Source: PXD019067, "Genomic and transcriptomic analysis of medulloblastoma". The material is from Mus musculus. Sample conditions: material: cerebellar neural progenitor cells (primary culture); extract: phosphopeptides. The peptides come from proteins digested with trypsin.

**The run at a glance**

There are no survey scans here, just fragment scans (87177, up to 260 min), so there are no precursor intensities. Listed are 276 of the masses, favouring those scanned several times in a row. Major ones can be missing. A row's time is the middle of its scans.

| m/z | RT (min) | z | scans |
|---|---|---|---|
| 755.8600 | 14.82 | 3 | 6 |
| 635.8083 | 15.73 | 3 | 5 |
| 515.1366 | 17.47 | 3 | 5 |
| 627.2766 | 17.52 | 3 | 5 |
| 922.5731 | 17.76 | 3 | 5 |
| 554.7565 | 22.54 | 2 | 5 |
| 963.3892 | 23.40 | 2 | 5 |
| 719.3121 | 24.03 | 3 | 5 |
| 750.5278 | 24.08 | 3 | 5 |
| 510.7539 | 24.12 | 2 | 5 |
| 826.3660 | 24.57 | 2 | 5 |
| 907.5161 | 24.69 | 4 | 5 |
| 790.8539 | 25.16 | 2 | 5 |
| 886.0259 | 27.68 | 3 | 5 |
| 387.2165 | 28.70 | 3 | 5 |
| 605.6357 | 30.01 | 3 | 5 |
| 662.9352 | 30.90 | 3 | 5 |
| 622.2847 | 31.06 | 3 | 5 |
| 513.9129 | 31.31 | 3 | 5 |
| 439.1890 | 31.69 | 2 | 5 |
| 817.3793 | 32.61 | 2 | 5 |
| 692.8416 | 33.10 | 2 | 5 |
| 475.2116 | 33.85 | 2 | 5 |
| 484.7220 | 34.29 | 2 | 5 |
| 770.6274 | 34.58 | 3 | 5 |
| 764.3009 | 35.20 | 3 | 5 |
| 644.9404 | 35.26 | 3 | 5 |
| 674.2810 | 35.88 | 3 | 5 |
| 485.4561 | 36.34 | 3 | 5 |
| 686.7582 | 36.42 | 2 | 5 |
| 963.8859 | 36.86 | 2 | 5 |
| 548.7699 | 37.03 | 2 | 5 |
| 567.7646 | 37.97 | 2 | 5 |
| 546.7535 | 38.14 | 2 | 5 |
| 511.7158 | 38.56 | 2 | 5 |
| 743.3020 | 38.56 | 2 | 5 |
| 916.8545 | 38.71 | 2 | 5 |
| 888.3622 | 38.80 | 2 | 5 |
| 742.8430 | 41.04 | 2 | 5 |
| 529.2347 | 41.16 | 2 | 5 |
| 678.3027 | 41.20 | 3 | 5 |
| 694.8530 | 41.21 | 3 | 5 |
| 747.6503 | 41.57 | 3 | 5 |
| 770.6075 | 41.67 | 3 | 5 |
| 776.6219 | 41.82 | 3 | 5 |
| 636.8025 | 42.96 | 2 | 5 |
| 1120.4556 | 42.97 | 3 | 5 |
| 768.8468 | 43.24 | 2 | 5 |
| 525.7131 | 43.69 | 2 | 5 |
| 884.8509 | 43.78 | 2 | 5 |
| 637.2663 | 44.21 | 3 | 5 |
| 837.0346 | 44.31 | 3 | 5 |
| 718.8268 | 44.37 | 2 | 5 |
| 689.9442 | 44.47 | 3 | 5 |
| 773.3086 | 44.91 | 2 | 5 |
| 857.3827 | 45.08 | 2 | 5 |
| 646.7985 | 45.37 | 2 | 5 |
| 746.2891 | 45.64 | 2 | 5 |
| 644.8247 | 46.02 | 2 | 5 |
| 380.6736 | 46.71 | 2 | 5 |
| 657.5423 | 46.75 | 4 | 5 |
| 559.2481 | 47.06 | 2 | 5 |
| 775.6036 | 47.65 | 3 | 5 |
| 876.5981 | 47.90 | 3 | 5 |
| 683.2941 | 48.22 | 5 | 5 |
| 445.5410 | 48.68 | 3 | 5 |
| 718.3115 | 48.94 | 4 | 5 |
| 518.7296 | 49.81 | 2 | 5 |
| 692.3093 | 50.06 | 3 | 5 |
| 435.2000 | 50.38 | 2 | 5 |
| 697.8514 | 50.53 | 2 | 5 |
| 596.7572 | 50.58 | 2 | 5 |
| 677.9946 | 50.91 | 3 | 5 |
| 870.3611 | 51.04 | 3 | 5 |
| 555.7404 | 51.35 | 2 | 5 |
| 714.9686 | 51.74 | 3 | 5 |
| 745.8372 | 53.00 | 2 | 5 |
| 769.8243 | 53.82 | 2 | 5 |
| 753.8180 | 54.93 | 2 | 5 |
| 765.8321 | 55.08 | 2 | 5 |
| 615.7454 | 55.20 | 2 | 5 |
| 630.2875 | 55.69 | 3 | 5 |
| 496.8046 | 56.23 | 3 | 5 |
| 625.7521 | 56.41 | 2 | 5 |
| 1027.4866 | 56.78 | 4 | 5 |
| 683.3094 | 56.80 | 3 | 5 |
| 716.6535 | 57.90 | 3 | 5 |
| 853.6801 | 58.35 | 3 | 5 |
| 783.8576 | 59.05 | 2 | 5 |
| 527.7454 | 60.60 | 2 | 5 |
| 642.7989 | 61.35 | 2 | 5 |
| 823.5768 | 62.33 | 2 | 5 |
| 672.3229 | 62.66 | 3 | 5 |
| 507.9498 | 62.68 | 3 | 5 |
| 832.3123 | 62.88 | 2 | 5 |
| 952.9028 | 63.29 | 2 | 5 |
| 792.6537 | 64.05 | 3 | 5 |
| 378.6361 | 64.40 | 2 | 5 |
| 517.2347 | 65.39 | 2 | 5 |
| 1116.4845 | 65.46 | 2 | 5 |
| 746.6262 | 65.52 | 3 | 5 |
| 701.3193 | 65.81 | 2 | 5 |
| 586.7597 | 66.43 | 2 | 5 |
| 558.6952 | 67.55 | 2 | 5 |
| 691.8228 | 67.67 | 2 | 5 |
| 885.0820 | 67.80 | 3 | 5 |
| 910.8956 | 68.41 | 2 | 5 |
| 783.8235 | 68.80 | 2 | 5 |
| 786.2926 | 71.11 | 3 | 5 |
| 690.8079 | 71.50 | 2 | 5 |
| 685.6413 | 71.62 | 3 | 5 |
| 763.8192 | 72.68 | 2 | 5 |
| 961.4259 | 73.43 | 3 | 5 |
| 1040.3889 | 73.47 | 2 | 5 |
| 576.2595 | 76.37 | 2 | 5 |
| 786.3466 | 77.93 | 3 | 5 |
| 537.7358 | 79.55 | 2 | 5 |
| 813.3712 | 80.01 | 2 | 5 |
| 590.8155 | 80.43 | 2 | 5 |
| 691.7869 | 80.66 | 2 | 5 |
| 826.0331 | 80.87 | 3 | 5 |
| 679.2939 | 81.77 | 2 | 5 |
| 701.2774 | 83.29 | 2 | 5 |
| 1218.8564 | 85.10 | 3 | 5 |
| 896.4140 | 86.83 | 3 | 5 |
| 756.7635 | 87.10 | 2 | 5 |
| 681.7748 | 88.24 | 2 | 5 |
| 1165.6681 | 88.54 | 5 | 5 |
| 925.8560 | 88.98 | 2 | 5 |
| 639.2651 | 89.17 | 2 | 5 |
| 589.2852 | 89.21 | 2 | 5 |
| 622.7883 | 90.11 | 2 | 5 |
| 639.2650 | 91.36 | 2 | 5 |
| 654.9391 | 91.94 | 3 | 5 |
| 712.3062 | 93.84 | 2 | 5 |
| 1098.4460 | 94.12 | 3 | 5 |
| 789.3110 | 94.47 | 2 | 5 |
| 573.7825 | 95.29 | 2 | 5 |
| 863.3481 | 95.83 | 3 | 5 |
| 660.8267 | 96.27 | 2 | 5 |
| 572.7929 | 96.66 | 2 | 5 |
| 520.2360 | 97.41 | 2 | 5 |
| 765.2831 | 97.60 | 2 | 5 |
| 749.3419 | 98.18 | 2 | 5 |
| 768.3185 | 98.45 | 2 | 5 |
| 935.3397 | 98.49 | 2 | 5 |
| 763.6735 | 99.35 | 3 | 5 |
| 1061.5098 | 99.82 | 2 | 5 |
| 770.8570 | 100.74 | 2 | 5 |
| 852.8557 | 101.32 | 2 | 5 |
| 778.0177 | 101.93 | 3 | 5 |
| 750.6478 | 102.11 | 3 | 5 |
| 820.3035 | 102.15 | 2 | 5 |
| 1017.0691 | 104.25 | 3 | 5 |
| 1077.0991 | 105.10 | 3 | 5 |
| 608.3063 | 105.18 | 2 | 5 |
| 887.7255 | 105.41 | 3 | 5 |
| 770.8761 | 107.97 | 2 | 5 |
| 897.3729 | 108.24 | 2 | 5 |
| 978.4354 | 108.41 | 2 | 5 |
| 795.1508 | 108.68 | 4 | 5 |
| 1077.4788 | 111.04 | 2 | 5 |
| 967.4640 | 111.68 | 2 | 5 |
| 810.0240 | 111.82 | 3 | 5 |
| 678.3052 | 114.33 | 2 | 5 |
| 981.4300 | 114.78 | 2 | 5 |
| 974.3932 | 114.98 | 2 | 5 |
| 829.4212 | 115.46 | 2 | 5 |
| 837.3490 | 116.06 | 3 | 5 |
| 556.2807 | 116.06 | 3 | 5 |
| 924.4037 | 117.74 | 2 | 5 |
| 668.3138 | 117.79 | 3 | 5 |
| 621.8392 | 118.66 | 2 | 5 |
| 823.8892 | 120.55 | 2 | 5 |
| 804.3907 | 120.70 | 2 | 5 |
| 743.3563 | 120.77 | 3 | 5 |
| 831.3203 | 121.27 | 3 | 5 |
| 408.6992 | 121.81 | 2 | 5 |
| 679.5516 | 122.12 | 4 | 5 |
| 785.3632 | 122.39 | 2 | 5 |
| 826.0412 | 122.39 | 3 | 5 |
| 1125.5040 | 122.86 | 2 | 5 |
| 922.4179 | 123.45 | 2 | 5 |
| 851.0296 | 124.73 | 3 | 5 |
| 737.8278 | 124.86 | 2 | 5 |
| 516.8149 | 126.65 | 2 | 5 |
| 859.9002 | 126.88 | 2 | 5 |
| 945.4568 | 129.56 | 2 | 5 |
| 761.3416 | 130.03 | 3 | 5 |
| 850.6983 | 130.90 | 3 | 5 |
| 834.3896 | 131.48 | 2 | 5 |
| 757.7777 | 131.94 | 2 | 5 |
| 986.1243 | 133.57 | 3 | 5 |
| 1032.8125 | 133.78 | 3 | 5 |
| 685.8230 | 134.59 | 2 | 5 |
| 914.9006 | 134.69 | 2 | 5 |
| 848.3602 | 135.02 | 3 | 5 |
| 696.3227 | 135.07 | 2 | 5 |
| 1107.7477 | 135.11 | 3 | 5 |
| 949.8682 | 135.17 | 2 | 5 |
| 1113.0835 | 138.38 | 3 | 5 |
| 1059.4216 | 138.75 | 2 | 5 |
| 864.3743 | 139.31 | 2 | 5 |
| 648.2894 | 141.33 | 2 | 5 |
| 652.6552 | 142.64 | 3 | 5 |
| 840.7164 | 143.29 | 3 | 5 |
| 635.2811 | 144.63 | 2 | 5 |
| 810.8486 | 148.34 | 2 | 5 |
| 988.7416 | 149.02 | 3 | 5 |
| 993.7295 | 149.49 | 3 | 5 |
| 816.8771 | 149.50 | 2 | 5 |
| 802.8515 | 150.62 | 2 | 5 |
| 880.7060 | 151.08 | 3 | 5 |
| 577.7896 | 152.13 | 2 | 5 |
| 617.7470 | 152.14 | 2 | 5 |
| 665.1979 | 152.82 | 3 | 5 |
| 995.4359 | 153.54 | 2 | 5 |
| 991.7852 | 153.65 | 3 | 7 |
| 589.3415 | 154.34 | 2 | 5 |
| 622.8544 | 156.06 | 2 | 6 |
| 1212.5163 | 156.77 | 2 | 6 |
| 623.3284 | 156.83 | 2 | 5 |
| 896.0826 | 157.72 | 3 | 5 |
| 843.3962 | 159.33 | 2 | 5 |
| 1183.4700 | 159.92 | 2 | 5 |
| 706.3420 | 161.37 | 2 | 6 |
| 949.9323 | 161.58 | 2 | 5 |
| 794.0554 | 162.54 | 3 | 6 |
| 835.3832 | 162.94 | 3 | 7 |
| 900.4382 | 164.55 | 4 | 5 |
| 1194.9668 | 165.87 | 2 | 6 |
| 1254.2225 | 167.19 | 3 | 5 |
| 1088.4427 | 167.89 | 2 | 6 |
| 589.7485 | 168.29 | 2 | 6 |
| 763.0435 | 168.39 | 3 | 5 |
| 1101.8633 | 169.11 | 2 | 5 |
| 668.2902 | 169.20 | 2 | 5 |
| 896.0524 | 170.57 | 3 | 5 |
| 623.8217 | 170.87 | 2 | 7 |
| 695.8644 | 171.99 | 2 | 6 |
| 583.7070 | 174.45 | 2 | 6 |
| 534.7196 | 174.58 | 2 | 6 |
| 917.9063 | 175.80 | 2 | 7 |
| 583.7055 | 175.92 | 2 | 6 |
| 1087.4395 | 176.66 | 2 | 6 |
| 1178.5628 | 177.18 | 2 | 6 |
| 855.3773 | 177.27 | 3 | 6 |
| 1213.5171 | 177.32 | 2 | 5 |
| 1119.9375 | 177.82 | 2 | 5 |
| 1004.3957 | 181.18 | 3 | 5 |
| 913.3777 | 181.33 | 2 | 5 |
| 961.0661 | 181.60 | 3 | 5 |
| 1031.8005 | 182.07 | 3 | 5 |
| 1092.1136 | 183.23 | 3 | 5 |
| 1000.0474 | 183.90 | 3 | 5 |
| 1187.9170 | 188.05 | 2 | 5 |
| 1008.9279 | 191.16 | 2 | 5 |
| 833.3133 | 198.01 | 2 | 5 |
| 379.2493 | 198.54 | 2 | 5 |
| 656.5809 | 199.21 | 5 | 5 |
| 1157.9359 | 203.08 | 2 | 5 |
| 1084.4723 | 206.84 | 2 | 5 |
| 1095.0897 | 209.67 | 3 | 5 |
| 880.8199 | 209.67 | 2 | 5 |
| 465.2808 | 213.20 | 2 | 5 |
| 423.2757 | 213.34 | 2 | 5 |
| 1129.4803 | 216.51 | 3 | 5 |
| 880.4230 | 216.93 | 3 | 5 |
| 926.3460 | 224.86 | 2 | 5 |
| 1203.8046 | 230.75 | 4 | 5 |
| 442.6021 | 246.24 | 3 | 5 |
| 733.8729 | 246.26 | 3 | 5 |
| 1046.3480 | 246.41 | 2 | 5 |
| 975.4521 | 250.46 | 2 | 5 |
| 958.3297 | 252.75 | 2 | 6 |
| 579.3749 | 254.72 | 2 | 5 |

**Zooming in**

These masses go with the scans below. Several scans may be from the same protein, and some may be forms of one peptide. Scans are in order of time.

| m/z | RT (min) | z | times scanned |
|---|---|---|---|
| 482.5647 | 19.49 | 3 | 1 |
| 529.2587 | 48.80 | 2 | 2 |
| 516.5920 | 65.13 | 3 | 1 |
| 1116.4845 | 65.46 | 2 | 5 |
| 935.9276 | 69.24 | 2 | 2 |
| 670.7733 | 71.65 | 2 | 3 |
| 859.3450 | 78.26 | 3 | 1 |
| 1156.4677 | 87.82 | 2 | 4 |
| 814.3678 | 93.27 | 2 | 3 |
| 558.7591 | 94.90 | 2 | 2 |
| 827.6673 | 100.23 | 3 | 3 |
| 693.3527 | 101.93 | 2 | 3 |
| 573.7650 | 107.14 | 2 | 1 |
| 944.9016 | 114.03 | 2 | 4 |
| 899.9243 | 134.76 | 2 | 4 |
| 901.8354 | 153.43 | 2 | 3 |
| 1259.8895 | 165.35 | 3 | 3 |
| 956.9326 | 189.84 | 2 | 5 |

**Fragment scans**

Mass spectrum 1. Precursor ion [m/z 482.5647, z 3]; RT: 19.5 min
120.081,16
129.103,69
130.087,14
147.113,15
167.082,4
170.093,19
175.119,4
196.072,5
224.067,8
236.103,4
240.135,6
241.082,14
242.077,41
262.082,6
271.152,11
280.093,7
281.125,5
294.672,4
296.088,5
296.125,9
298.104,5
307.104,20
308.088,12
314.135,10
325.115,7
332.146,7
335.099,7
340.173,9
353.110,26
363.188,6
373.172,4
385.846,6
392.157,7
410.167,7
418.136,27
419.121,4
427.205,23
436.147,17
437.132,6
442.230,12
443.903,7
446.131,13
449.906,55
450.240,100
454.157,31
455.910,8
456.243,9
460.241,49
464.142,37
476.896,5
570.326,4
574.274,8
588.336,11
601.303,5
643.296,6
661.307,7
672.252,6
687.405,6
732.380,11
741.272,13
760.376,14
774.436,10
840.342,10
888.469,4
Suggested sequence: RNS(ph)SFSVKPSEK (favoured, 75%) / RNSS(ph)FSVKPSEK (outside chance, 25%)
The peaks do not settle the modification site.
Protein: DENN domain containing 4A (Dennd4a, E9Q8V6)
Peaks accounted for, taking the likeliest candidate: 129.103 y_1-H2O; 449.906 prec-H3PO4^3; 460.241 y_4; 427.205 b_4-H3PO4; 120.081 immonium F; 147.113 y_1; 130.087 y_1-NH3; 760.376 b_7-H3PO4; 741.272 b_6-H2O; 442.230 y_4-H2O; 271.152 b_2; 588.336 y_5; 840.342 b_7-H2O; 774.436 y_7; 314.135 int(PSE); 296.125 int(PSE-H2O); 340.173 b_3-H3PO4; 574.274 b_5-H3PO4; 661.307 b_6-H3PO4; 672.252 b_5; 363.188 y_3; 687.405 y_6; 601.303 b_11-H3PO4^2; 888.469 b_8-H3PO4; 570.326 y_5-H2O; 294.672 y_5^2

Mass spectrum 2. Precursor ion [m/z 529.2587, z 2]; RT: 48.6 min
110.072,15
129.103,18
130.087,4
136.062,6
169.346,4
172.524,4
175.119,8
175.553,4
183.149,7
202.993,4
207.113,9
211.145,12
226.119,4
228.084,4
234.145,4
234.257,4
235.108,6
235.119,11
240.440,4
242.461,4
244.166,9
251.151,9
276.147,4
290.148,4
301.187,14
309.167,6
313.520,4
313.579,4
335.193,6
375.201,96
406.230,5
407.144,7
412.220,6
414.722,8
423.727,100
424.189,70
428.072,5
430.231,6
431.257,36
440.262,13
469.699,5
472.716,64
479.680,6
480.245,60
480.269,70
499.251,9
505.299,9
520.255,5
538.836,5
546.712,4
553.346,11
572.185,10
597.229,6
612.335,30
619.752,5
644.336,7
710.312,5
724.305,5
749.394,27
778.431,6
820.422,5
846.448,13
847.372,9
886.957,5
Suggested sequence: IPHLS(ph)EGPK (secure, 99%)
Protein: Acyl-CoA-binding domain-containing protein 5 (Acbd5, Q5XG73)
Peaks accounted for: 423.727 y_8-H3PO4^2; 375.201 y_7-H3PO4^2; 424.189 y_7^2; 480.269 prec-H3PO4^2; 472.716 y_8^2; 612.335 y_6-H3PO4; 749.394 y_7-H3PO4; 129.103 y_1-H2O; 110.072 immonium H; 301.187 y_3; 846.448 y_8-H3PO4; 211.145 b_2; 235.119 int(PH); 244.166 y_2; 251.151 int(HL); 499.251 y_5-H3PO4; 847.372 y_7; 183.149 a_2; 597.229 y_5; 430.231 y_4; 412.220 y_4-H2O; 520.255 prec-H2O^2; 710.312 y_6; 130.087 y_1-NH3

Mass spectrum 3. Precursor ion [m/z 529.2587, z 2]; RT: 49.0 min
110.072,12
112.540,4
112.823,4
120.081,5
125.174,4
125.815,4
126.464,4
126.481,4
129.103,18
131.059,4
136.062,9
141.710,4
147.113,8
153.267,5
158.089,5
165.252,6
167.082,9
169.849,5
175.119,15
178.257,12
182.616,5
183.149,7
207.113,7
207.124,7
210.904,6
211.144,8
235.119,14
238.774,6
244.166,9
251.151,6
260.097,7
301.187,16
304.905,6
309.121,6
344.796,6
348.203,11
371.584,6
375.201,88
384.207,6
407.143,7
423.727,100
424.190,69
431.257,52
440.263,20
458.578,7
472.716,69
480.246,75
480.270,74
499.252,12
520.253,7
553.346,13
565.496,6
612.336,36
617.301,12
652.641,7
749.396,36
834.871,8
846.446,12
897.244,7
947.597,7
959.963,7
The same precursor as scan 2 and at about the same time. Shared peaks include scan 2's b_2, y_2, y_3, y_7^2 and y_8^2.
Suggested sequence: IPHLS(ph)EGPK (secure, 99%)
Protein: Acyl-CoA-binding domain-containing protein 5 (Acbd5, Q5XG73)
Peaks accounted for: 423.727 y_8-H3PO4^2; 375.201 y_7-H3PO4^2; 480.270 prec-H3PO4^2; 472.716 y_8^2; 424.190 y_7^2; 612.336 y_6-H3PO4; 749.396 y_7-H3PO4; 129.103 y_1-H2O; 301.187 y_3; 235.119 int(PH); 110.072 immonium H; 499.252 y_5-H3PO4; 846.446 y_8-H3PO4; 348.203 b_3; 244.166 y_2; 147.113 y_1; 211.144 b_2; 183.149 a_2; 520.253 prec-H2O^2; 207.124 int(PH-CO); 251.151 int(HL)

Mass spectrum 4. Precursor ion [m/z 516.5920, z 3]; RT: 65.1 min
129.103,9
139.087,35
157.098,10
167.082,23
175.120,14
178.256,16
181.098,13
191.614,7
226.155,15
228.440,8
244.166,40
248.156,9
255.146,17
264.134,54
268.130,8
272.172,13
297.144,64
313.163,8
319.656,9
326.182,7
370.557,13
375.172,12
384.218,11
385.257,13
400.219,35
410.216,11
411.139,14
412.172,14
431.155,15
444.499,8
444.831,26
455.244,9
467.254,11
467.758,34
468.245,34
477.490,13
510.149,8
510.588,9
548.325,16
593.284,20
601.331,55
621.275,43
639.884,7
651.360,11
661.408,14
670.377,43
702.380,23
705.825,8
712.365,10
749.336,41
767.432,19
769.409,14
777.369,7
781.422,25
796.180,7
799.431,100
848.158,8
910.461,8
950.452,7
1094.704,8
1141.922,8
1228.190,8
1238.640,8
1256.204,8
Suggested sequence: SRS(ph)PLQPTSEIPR (uncertain, 60%) / S(ph)RSPLQPTSEIPR (uncertain, 40%)
The peaks do not settle the modification site.
Protein: E3 ubiquitin-protein ligase RLIM (Rlim, Q9WTV7)
Peaks accounted for, taking the likeliest candidate: 799.431 y_7; 601.331 y_5; 621.275 b_5; 749.336 b_6; 400.219 y_7^2; 781.422 y_7-H2O; 702.380 y_6; 593.284 a_5; 255.146 y_2-NH3; 175.120 y_1; 411.139 b_3; 272.172 y_2; 385.257 y_3; 375.172 b_6^2; 651.360 b_6-H3PO4; 410.216 b_4-H3PO4; 455.244 y_8-H2O^2; 510.588 prec-H2O^3; 313.163 b_3-H3PO4; 910.461 y_8-NH3; 326.182 b_6-H3PO4^2

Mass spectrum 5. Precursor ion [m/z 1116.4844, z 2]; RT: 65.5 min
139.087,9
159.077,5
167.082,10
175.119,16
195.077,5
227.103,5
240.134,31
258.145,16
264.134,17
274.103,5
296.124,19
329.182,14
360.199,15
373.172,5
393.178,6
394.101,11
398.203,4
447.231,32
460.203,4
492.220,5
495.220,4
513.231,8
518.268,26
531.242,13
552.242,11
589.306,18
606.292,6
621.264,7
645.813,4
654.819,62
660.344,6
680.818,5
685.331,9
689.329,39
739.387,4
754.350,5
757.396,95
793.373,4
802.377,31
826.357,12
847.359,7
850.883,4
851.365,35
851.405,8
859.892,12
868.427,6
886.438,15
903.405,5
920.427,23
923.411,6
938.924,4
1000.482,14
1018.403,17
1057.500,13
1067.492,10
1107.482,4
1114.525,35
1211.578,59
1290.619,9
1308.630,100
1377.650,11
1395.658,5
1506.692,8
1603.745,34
Suggested sequence: ASVASDPES(ph)PPGGNEPAAASGQR (secure, 99%)
Protein: mRNA cap guanine-N(7) methyltransferase (Rnmt, Q9D0L8)
Peaks accounted for: 1308.630 y_14; 757.396 y_8; 654.819 y_14^2; 1211.578 y_13; 689.329 y_15-H3PO4^2; 851.365 y_17^2; 1114.525 y_12; 1603.745 y_17-H3PO4; 447.231 y_4; 240.134 b_3-H2O; 802.377 y_17-H3PO4^2; 518.268 y_5; 589.306 y_6; 175.119 y_1; 258.145 b_3; 360.199 y_3; 886.438 y_9; 1000.482 y_10; 329.182 b_4; 531.242 b_6; 1057.500 y_11; 859.892 y_18-H3PO4^2; 826.357 b_9-H3PO4; 1377.650 y_15-H3PO4; 394.101 int(PES(ph)); 552.242 int(PPGGNE); 1067.492 prec-H3PO4^2; 1290.619 y_14-H2O; 513.231 b_6-H2O; 1506.692 y_16-H3PO4; 606.292 y_13^2; 660.344 y_7; 868.427 y_9-H2O; 923.411 b_10-H3PO4; 227.103 int(PE); 159.077 b_2; 274.103 int(ASD); 373.172 int(VASD); 903.405 y_19-H3PO4^2; 1107.482 prec-H2O^2; 938.924 y_20-H3PO4^2; 645.813 y_14-H2O^2; 739.387 y_8-H2O; 398.203 b_5-H2O

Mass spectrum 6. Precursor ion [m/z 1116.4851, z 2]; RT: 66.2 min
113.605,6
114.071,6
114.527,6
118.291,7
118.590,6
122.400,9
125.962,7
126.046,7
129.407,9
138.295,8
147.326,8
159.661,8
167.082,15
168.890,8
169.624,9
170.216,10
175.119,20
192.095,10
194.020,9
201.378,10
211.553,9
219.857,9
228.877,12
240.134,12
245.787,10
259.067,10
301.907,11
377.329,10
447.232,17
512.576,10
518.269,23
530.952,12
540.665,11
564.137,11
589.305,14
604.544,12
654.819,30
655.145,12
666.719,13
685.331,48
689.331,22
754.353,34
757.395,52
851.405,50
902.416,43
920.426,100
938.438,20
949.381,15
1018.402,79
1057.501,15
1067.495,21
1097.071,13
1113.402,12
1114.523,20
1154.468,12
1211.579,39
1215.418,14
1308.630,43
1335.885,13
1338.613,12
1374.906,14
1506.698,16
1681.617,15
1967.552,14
The same precursor as scan 5. Shared peaks include that scan's y_5, y_6, y_8, y_11, y_12, y_13, y_14 and y_14^2.
Suggested sequence: ASVASDPES(ph)PPGGNEPAAASGQR (probable, 95%)
Protein: mRNA cap guanine-N(7) methyltransferase (Rnmt, Q9D0L8)
Peaks accounted for: 757.395 y_8; 1308.630 y_14; 1211.579 y_13; 654.819 y_14^2; 518.269 y_5; 689.331 y_15-H3PO4^2; 1067.495 prec-H3PO4^2; 175.119 y_1; 1114.523 y_12; 447.232 y_4; 1506.698 y_16-H3PO4; 1057.501 y_11; 589.305 y_6; 240.134 b_3-H2O

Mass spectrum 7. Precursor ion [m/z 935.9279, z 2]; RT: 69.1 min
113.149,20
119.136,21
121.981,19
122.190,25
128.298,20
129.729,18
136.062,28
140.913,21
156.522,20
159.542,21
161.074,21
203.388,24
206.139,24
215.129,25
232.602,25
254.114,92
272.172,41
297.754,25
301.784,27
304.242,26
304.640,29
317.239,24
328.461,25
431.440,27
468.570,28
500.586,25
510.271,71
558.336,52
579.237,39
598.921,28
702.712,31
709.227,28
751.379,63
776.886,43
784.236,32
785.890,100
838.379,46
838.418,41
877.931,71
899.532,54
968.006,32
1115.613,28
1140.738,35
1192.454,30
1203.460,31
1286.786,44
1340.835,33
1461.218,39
Suggested sequence: TTS(ph)PSSDTDLLDRPASK (favoured, 80%) / T(ph)TSPSSDTDLLDRPASK (outside chance, 5%) / none of these (outside chance, 15%)
The peaks do not settle the modification site.
Protein: PHD finger protein 12 (Phf12, Q5SPL2)
Peaks accounted for, taking the likeliest candidate: 785.890 y_15-H3PO4^2; 751.379 y_14^2; 899.532 y_8; 558.336 y_5; 1115.613 y_10

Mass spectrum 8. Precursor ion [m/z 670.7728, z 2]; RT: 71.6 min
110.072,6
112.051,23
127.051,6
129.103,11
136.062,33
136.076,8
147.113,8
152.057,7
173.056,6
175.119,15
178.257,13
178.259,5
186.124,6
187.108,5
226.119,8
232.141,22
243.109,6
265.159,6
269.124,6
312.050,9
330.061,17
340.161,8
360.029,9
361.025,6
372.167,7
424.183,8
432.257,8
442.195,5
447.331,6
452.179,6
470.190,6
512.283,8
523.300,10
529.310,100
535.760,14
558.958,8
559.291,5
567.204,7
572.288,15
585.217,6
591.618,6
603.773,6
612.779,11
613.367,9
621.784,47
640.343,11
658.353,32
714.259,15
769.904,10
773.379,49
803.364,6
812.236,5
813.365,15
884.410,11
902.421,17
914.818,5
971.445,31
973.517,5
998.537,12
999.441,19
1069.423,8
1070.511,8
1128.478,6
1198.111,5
Suggested sequence: GDVS(ph)EDEPSLGR (secure, 99%)
Protein: mRNA cap guanine-N(7) methyltransferase (Rnmt, Q9D0L8)
Peaks accounted for: 529.310 y_5; 773.379 y_7; 621.784 prec-H3PO4^2; 658.353 y_6; 971.445 y_9-H3PO4; 232.141 y_2; 902.421 y_8; 714.259 b_7-H3PO4; 175.119 y_1; 535.760 y_10-H3PO4^2; 884.410 y_8-H2O; 640.343 y_6-H2O; 1070.511 y_10-H3PO4; 1069.423 y_9; 512.283 y_5-NH3; 432.257 y_4; 585.217 b_6-H3PO4; 173.056 b_2; 470.190 b_5-H3PO4; 812.236 b_7

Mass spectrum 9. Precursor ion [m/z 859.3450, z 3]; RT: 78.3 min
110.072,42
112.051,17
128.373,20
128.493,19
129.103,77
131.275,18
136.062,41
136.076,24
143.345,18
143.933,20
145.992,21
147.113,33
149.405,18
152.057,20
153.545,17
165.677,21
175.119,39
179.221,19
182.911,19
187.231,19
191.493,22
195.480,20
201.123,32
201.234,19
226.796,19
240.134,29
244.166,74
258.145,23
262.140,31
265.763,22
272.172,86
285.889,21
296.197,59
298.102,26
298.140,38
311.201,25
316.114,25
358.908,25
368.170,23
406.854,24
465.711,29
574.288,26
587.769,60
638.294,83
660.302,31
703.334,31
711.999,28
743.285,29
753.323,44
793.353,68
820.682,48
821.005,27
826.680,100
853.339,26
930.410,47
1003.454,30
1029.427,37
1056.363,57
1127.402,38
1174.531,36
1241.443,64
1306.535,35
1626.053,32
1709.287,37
Suggested sequence: DS(ph)LEKESSDDDTPFHGSNC(cam)LDK (uncertain, 60%) / DSLEKES(ph)SDDDTPFHGSNC(cam)LDK (outside chance, 20%) / DSLEKESS(ph)DDDTPFHGSNC(cam)LDK (outside chance, 10%)
The peaks do not settle the modification site.
Protein: DENN domain containing 4A (Dennd4a, E9Q8V6)
Peaks accounted for, taking the likeliest candidate: 826.680 prec-H3PO4^3; 638.294 y_11^2; 129.103 y_1-H2O; 793.353 y_7; 587.769 y_10^2; 930.410 y_8; 753.323 y_13^2; 110.072 immonium H; 298.140 b_3-H3PO4; 1174.531 y_10; 147.113 y_1; 262.140 y_2; 465.711 y_8^2; 821.005 y_21^3; 853.339 prec-H2O^3

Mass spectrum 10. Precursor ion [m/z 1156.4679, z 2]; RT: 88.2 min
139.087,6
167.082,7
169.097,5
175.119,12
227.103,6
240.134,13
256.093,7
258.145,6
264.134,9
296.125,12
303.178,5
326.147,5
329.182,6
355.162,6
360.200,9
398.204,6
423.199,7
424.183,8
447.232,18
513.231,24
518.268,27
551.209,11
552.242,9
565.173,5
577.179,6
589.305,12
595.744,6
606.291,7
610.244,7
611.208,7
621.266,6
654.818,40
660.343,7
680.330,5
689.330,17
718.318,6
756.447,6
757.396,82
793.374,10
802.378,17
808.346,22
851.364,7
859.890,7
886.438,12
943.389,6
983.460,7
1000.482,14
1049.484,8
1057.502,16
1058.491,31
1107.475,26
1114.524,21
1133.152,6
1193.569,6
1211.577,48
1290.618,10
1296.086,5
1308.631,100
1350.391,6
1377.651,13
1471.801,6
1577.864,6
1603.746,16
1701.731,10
Compared with scan 6, this peptide measures about 79.97 Da heavier. The peaks in common include scan 6's y_5, y_6, y_8, y_11, y_12, y_13, y_14 and y_14^2.
Suggested sequence: ASVAS(ph)DPES(ph)PPGGNEPAAASGQR (secure, 99%)
Protein: mRNA cap guanine-N(7) methyltransferase (Rnmt, Q9D0L8)
Peaks accounted for: 1308.631 y_14; 757.396 y_8; 1211.577 y_13; 654.818 y_14^2; 518.268 y_5; 1107.475 prec-H3PO4^2; 513.231 b_6-H3PO4; 1114.524 y_12; 447.232 y_4; 689.330 y_15-H3PO4^2; 802.378 y_17-H3PO4^2; 1057.502 y_11; 1603.746 y_17-H3PO4; 1000.482 y_10; 240.134 b_3-H2O; 1377.651 y_15-H3PO4; 589.305 y_6; 175.119 y_1; 886.438 y_9; 1290.618 y_14-H2O; 1701.731 y_17; 552.242 int(PPGGNE); 360.200 y_3; 983.460 y_10-NH3; 611.208 b_6; 851.364 y_17^2; 423.199 int(PPGGN); 859.890 y_18-H3PO4^2; 660.343 y_7; 606.291 y_13^2; 943.389 y_19-H3PO4^2; 398.204 b_5-H3PO4; 1193.569 y_13-H2O; 258.145 b_3; 227.103 int(PE); 329.182 b_4; 326.147 int(PGGN); 169.097 int(PA); 303.178 y_2

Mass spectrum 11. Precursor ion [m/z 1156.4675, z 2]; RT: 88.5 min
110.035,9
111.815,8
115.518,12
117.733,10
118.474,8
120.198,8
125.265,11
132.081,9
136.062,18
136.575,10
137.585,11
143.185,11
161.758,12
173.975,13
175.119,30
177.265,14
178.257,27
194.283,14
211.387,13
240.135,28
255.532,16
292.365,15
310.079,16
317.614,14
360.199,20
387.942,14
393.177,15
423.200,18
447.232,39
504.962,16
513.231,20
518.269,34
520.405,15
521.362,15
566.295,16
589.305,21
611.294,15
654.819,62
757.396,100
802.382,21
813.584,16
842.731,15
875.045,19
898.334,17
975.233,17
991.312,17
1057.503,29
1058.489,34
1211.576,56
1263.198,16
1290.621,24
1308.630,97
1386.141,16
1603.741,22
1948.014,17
Suggested sequence: ASVAS(ph)DPES(ph)PPGGNEPAAASGQR (uncertain, 50%) / AS(ph)VASDPES(ph)PPGGNEPAAASGQR (uncertain, 40%)
The peaks do not settle the modification site.
Protein: mRNA cap guanine-N(7) methyltransferase (Rnmt, Q9D0L8)
Peaks accounted for, taking the likeliest candidate: 757.396 y_8; 1308.630 y_14; 654.819 y_14^2; 1211.576 y_13; 447.232 y_4; 518.269 y_5; 175.119 y_1; 1057.503 y_11; 240.135 b_3-H2O; 1290.621 y_14-H2O; 1603.741 y_17-H3PO4; 589.305 y_6; 802.382 y_17-H3PO4^2; 360.199 y_3; 513.231 b_6-H3PO4; 423.200 int(PPGGN)

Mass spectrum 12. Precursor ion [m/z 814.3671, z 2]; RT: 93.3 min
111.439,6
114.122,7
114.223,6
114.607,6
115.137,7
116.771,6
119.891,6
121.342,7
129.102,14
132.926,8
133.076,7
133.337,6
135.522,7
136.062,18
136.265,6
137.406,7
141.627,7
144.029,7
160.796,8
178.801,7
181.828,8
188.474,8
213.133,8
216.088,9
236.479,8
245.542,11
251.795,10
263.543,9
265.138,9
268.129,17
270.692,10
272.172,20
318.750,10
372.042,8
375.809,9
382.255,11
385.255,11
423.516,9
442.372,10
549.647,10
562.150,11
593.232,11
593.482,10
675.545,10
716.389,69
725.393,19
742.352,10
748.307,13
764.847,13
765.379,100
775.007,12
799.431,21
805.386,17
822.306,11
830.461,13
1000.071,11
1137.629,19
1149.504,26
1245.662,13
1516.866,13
Suggested sequence: S(ph)RS(ph)PLQPTSEIPR (probable, 90%)
Protein: E3 ubiquitin-protein ligase RLIM (Rlim, Q9WTV7)
Peaks accounted for: 765.379 prec-H3PO4^2; 799.431 y_7; 272.172 y_2; 1137.629 y_10; 385.255 y_3

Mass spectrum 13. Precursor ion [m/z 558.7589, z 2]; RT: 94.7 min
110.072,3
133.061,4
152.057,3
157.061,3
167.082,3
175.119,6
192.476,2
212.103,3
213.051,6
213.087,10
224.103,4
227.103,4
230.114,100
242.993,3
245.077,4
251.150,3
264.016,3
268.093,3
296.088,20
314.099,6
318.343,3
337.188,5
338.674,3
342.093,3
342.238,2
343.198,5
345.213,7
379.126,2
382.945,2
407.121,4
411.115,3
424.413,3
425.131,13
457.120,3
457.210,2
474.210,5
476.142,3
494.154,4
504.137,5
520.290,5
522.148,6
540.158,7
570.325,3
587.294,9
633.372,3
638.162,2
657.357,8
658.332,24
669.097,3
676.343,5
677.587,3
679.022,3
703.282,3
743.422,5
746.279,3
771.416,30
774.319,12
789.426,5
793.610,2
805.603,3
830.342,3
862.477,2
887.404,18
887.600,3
Suggested sequence: SS(ph)PTHLALPN (probable, 85%) / S(ph)SPTHLALPN (outside chance, 15%)
The peaks do not settle the modification site.
Protein: Probable E3 ubiquitin-protein ligase HECTD2 (Hectd2, Q8CDU6)
Peaks accounted for, taking the likeliest candidate: 230.114 y_2; 887.404 b_8; 774.319 b_7; 213.087 y_2-NH3; 520.290 int(PTHLA); 343.198 y_3; 789.426 b_8-H3PO4; 676.343 b_7-H3PO4; 133.061 y_1; 703.282 b_6; 338.674 b_7-H3PO4^2; 157.061 b_2-H3PO4; 110.072 immonium H; 212.103 y_2-H2O; 633.372 int(PTHLAL); 862.477 y_8

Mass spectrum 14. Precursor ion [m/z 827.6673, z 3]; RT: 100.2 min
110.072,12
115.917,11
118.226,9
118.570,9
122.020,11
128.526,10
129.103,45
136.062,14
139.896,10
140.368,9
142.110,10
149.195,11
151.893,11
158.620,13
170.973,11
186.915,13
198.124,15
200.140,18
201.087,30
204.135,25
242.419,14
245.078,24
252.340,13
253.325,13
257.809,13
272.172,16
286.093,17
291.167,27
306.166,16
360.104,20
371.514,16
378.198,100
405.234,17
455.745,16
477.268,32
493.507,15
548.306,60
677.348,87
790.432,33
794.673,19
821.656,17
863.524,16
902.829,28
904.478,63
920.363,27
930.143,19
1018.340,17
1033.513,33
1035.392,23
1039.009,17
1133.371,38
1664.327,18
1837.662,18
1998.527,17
Suggested sequence: S(ph)KFDSDEEDEDAENLEAVSSGK (favoured, 80%) / SKFDS(ph)DEEDEDAENLEAVSSGK (outside chance, 20%)
The peaks do not settle the modification site.
Protein: Arginine/serine-rich protein PNISR (Pnisr, A2AJT4)
Peaks accounted for, taking the likeliest candidate: 378.198 y_4; 677.348 y_7; 904.478 y_9; 548.306 y_6; 129.103 y_1-H2O; 1133.371 b_9; 790.432 y_8; 1033.513 y_10; 477.268 y_5; 201.087 int(AE); 902.829 b_15^2; 920.363 b_8-H3PO4; 291.167 y_3; 204.135 y_2; 245.078 int(DE); 1035.392 b_9-H3PO4; 360.104 int(DED); 1018.340 b_8; 198.124 b_2-H3PO4

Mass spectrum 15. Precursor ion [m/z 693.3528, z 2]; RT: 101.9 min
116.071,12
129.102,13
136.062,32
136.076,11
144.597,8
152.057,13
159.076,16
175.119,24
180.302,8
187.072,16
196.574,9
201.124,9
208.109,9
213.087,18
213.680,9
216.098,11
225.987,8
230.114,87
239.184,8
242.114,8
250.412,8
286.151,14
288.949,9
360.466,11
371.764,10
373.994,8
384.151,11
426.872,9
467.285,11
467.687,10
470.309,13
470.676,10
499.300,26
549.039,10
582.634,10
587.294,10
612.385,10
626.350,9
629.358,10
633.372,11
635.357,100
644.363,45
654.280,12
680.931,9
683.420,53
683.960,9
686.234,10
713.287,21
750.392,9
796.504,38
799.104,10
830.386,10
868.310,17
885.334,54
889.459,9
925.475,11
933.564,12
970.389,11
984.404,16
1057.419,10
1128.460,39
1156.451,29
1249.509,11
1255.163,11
Suggested sequence: S(ph)SPTHLALPNIR (favoured, 65%) / SS(ph)PTHLALPNIR (outside chance, 20%) / SSPT(ph)HLALPNIR (outside chance, 15%)
The peaks do not settle the modification site.
Protein: Probable E3 ubiquitin-protein ligase HECTD2 (Hectd2, Q8CDU6)
Peaks accounted for, taking the likeliest candidate: 683.420 y_6; 644.363 prec-H3PO4^2; 796.504 y_7; 499.300 y_4; 175.119 y_1; 933.564 y_8; 467.285 y_8^2; 612.385 y_5

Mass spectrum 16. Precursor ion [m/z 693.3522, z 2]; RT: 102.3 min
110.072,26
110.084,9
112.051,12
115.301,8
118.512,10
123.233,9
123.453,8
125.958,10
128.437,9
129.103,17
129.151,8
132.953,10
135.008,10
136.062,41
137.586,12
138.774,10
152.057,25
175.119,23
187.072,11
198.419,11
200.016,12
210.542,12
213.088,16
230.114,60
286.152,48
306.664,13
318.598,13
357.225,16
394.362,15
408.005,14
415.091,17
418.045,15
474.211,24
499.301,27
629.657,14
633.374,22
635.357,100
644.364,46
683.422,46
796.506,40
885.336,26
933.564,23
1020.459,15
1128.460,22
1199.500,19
Suggested sequence: S(ph)SPTHLALPNIR (uncertain, 60%) / SS(ph)PTHLALPNIR (outside chance, 20%) / SSPT(ph)HLALPNIR (outside chance, 10%)
The peaks do not settle the modification site.
Protein: Probable E3 ubiquitin-protein ligase HECTD2 (Hectd2, Q8CDU6)
Peaks accounted for, taking the likeliest candidate: 644.364 prec-H3PO4^2; 683.422 y_6; 796.506 y_7; 499.301 y_4; 110.072 immonium H; 933.564 y_8; 175.119 y_1; 633.374 int(PTHLAL)

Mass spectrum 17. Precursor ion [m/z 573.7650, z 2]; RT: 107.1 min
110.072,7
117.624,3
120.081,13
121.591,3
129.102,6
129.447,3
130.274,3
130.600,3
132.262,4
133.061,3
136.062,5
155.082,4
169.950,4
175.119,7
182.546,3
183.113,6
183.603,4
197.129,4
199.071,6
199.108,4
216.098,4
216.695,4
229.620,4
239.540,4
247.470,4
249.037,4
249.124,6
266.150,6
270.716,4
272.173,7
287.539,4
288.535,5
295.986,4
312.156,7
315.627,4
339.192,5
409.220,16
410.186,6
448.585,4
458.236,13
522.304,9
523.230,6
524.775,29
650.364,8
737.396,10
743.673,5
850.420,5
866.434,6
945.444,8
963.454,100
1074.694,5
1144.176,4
Suggested sequence: LS(ph)ESQLSFR (secure, 99%)
Protein: RNA-binding protein 14 (Rbm14, Q8C2Q3)
Peaks accounted for: 524.775 prec-H3PO4^2; 409.220 y_3; 120.081 immonium F; 737.396 y_6; 522.304 y_4; 650.364 y_5; 175.119 y_1; 312.156 b_3-H3PO4; 866.434 y_7; 183.113 b_2-H3PO4

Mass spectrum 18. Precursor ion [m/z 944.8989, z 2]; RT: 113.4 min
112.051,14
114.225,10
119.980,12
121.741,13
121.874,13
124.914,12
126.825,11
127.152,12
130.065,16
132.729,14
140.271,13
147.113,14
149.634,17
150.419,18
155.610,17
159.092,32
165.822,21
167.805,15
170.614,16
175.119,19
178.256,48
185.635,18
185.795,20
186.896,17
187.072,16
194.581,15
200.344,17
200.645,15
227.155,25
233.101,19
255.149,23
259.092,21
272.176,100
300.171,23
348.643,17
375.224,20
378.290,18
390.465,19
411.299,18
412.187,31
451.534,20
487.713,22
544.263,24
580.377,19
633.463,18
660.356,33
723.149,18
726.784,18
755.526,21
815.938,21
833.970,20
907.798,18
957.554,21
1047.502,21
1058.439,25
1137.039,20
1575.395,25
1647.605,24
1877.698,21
Suggested sequence: WLEEADSSSGS(ph)PTSIDK (uncertain, 60%) / WLEEADSSS(ph)GSPTSIDK (outside chance, 10%) / WLEEADSS(ph)SGSPTSIDK (outside chance, 10%) / none of these (outside chance, 20%)
The peaks do not settle the modification site.
Protein: POU domain, class 3, transcription factor 2 (Pou3f2, P31360)
Peaks accounted for, taking the likeliest candidate: 272.176 a_2; 660.356 y_6; 159.092 immonium W; 1058.439 y_10; 300.171 b_2; 1047.502 y_11-H3PO4; 375.224 y_3; 147.113 y_1

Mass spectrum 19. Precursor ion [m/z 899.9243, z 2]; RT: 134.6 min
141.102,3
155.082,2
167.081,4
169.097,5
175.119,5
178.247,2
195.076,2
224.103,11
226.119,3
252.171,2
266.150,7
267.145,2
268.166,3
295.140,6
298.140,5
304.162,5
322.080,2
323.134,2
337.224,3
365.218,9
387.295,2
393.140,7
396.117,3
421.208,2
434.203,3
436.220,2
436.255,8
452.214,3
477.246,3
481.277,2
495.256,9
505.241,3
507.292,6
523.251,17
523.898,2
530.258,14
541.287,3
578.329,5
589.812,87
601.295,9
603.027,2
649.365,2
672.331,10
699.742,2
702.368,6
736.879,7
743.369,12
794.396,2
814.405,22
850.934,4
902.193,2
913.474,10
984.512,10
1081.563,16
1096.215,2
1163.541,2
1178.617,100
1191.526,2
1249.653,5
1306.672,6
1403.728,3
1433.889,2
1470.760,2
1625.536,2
Suggested sequence: DLS(ph)PGAPPAVAAAAPEER (secure, 99%)
Protein: Probable E3 ubiquitin-protein ligase HECTD2 (Hectd2, Q8CDU6)
Peaks accounted for: 1178.617 y_12; 589.812 y_12^2; 814.405 y_8; 523.251 b_6-H3PO4; 1081.563 y_11; 530.258 y_4; 743.369 y_7; 984.512 y_10; 913.474 y_9; 672.331 y_6; 365.218 int(PPAV); 601.295 y_5; 436.255 int(PPAVA); 266.150 int(APP); 736.879 y_16-H3PO4^2; 507.292 int(PPAVAA); 702.368 y_15^2; 1306.672 y_14; 1249.653 y_13; 304.162 y_2; 169.097 int(AP); 175.119 y_1; 298.140 b_3-H3PO4; 850.934 prec-H3PO4^2; 226.119 int(PGA); 396.117 b_3; 1403.728 y_15; 141.102 int(AP-CO); 452.214 b_5-H3PO4; 541.287 y_11^2; 268.166 int(PAV); 481.277 int(PAVAAA); 155.082 int(PG); 322.080 int(S(ph)PG)

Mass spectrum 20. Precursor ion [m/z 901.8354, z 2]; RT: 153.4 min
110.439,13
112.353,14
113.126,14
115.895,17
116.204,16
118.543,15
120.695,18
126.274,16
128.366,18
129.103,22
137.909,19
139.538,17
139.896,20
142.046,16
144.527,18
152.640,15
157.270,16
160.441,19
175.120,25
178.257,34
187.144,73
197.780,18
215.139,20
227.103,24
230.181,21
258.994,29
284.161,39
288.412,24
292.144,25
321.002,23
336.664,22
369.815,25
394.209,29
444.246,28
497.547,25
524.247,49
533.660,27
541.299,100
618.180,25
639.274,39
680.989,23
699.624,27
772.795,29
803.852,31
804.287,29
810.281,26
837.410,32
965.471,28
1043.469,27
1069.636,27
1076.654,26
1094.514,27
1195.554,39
Suggested sequence: S(ph)S(ph)GSETEQVVDFSDR (uncertain, 45%) / S(ph)SGS(ph)ETEQVVDFSDR (outside chance, 35%) / SS(ph)GS(ph)ETEQVVDFSDR (outside chance, 15%)
The peaks do not settle the modification site.
Protein: Histone acetyltransferase KAT7 (Kat7, Q5SVQ0)
Peaks accounted for, taking the likeliest candidate: 524.247 y_4; 639.274 y_5; 1195.554 y_10; 837.410 y_7; 965.471 y_8; 1094.514 y_9; 175.120 y_1

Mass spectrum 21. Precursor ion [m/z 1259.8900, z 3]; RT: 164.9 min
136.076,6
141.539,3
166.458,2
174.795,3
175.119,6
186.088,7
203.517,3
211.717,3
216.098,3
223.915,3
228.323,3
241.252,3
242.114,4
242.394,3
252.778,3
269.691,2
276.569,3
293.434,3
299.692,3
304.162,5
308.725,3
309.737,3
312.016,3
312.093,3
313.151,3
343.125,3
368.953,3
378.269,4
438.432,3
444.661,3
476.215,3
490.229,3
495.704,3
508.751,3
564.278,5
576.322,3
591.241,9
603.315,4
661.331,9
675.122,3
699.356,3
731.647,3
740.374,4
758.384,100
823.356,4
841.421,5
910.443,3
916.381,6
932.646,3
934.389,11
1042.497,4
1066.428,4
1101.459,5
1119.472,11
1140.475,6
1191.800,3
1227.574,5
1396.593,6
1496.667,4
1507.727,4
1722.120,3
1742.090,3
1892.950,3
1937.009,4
Suggested sequence: GQPGSAYDGTGQPSAAYLSMSQGAVANANST(ph)PPPYER (favoured, 80%) / GQPGSAYDGTGQPSAAYLSMSQGAVANANS(ph)TPPPYER (outside chance, 5%)
The peaks do not settle the modification site.
Protein: RNA-binding protein 14 (Rbm14, Q8C2Q3)
Peaks accounted for, taking the likeliest candidate: 758.384 y_6; 934.389 b_10; 1119.472 b_12; 591.241 int(PGSAYD); 661.331 y_5; 186.088 b_2; 136.076 immonium Y; 1396.593 y_12; 916.381 b_10-H2O; 175.119 y_1; 1140.475 y_9; 841.421 y_7-H3PO4; 304.162 y_2; 564.278 y_4; 1227.574 y_11-H3PO4; 1101.459 b_12-H2O; 242.114 int(PGS); 603.315 int(PSAAYL); 740.374 y_6-H2O; 1042.497 y_9-H3PO4; 476.215 int(PGSAY); 490.229 int(PSAAY); 313.151 int(QPS); 216.098 int(SQ)

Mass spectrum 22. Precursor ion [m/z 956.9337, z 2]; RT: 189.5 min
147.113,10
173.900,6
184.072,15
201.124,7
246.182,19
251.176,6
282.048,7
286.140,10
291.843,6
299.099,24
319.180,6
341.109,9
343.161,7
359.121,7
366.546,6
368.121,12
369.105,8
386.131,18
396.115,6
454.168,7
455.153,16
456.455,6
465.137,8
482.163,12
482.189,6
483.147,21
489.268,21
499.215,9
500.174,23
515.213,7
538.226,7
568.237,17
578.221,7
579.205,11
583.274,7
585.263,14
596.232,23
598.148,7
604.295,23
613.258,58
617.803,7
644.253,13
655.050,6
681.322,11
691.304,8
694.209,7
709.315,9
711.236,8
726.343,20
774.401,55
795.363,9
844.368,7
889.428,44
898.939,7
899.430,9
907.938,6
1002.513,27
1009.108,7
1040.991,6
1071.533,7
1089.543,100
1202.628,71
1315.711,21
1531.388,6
Suggested sequence: NS(ph)DSNLLSLDGLDNEVK (probable, 95%)
Protein: Trafficking protein particle complex 8 (Trappc8, A0A286YCX6)
Peaks accounted for: 1089.543 y_10; 1202.628 y_11; 613.258 b_6-H3PO4; 774.401 y_7; 889.428 y_8; 1002.513 y_9; 299.099 b_3-H3PO4; 604.295 y_5; 500.174 b_5-H3PO4; 1315.711 y_12; 489.268 y_4; 726.343 b_7-H3PO4; 246.182 y_2; 386.131 b_4-H3PO4; 184.072 b_2-H3PO4; 147.113 y_1; 286.140 int(LDG); 341.109 int(DNE-H2O); 711.236 b_6; 282.048 b_2; 201.124 int(LS); 694.209 b_6-NH3; 1071.533 y_10-H2O; 343.161 int(LDN); 359.121 int(DNE); 598.148 b_5; 907.938 prec-H3PO4^2

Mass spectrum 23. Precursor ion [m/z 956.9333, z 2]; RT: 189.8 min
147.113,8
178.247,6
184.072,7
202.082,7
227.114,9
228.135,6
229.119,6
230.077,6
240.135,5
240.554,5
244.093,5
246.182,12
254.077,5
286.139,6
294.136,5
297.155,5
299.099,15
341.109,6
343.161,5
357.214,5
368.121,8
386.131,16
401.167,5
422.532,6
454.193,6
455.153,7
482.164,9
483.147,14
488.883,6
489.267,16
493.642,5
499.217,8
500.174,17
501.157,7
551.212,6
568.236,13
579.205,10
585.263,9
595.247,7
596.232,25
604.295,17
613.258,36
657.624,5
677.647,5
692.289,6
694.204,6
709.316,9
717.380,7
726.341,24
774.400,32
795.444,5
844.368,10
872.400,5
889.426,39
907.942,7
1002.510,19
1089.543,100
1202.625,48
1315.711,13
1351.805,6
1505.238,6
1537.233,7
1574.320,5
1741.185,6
Same precursor as scan 22 and at about the same time. A modification may sit on another residue here, which would move the fragments between the two sites. The peaks in common include that scan's y_4, y_5, y_7, y_8, y_9, y_10, y_11 and y_12.
Suggested sequence: NSDS(ph)NLLSLDGLDNEVK (favoured, 70%) / NS(ph)DSNLLSLDGLDNEVK (outside chance, 30%)
The peaks do not settle the modification site.
Protein: Trafficking protein particle complex 8 (Trappc8, A0A286YCX6)
Peaks accounted for, taking the likeliest candidate: 1089.543 y_10; 1202.625 y_11; 889.426 y_8; 613.258 b_6-H3PO4; 774.400 y_7; 726.341 b_7-H3PO4; 1002.510 y_9; 500.174 b_5-H3PO4; 604.295 y_5; 489.267 y_4; 386.131 b_4-H3PO4; 299.099 b_3-H2O; 1315.711 y_12; 246.182 y_2; 147.113 y_1; 907.942 prec-H3PO4^2; 202.082 b_2; 184.072 b_2-H2O; 717.380 y_6; 694.204 b_6-NH3; 228.135 int(NL); 229.119 int(LD); 230.077 int(DN); 286.139 int(LDG); 244.093 int(NE); 401.167 int(DGLD); 343.161 int(LDN); 872.400 y_8-NH3; 357.214 y_3-H2O

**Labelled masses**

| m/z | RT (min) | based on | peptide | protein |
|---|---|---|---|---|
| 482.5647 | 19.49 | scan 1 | RNS(ph)SFSVKPSEK (site uncertain) | Dennd4a |
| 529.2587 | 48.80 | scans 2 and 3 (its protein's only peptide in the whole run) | IPHLS(ph)EGPK | Acbd5 (rests on one peptide) |
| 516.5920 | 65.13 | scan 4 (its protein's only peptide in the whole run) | SRS(ph)PLQPTSEIPR (site uncertain) | Rlim (rests on one peptide) |
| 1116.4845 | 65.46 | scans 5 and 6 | ASVASDPES(ph)PPGGNEPAAASGQR | Rnmt |
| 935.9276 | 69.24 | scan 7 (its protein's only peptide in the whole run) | TTS(ph)PSSDTDLLDRPASK (site uncertain) | Phf12 (rests on one peptide) |
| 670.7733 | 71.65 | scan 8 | GDVS(ph)EDEPSLGR | Rnmt |
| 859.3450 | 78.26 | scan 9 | DS(ph)LEKESSDDDTPFHGSNC(cam)LDK (site uncertain) | Dennd4a |
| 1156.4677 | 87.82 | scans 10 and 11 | ASVAS(ph)DPES(ph)PPGGNEPAAASGQR | Rnmt |
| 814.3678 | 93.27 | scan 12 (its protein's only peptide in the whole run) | S(ph)RS(ph)PLQPTSEIPR | Rlim (rests on one peptide) |
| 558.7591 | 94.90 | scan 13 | SS(ph)PTHLALPN (site uncertain) | Hectd2 |
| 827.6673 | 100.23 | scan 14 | S(ph)KFDSDEEDEDAENLEAVSSGK (site uncertain) | Pnisr |
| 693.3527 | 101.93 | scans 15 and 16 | S(ph)SPTHLALPNIR (site uncertain) | Hectd2 |
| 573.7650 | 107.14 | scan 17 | LS(ph)ESQLSFR | Rbm14 |
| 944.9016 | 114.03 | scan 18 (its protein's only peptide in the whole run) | WLEEADSSSGS(ph)PTSIDK (site uncertain) | Pou3f2 (rests on one peptide) |
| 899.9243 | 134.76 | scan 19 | DLS(ph)PGAPPAVAAAAPEER | Hectd2 |
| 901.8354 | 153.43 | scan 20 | S(ph)S(ph)GSETEQVVDFSDR (site uncertain) | Kat7 |
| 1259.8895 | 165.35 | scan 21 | GQPGSAYDGTGQPSAAYLSMSQGAVANANST(ph)PPPYER (site uncertain) | Rbm14 |
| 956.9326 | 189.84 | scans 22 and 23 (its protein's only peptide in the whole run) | NS(ph)DSNLLSLDGLDNEVK | Trappc8 (rests on one peptide) |

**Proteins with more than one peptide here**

- Scans 1 and 9: 2 peptides of DENN domain containing 4A (Dennd4a, E9Q8V6). These scans cover residues 1093-1114 and 1149-1160 of its 1869 residues.
- Scans 5, 6, 8, 10 and 11: 2 peptides of mRNA cap guanine-N(7) methyltransferase (Rnmt, Q9D0L8). These scans cover residues 7-29 and 97-108 of its 465 residues.
- Scans 13, 15, 16 and 19: 3 peptides of Probable E3 ubiquitin-protein ligase HECTD2 (Hectd2, Q8CDU6). These scans cover residues 7-24 and 75-86 of its 774 residues.
- Scans 17 and 21: 2 peptides of RNA-binding protein 14 (Rbm14, Q8C2Q3). These scans cover residues 542-578 and 617-625 of its 669 residues.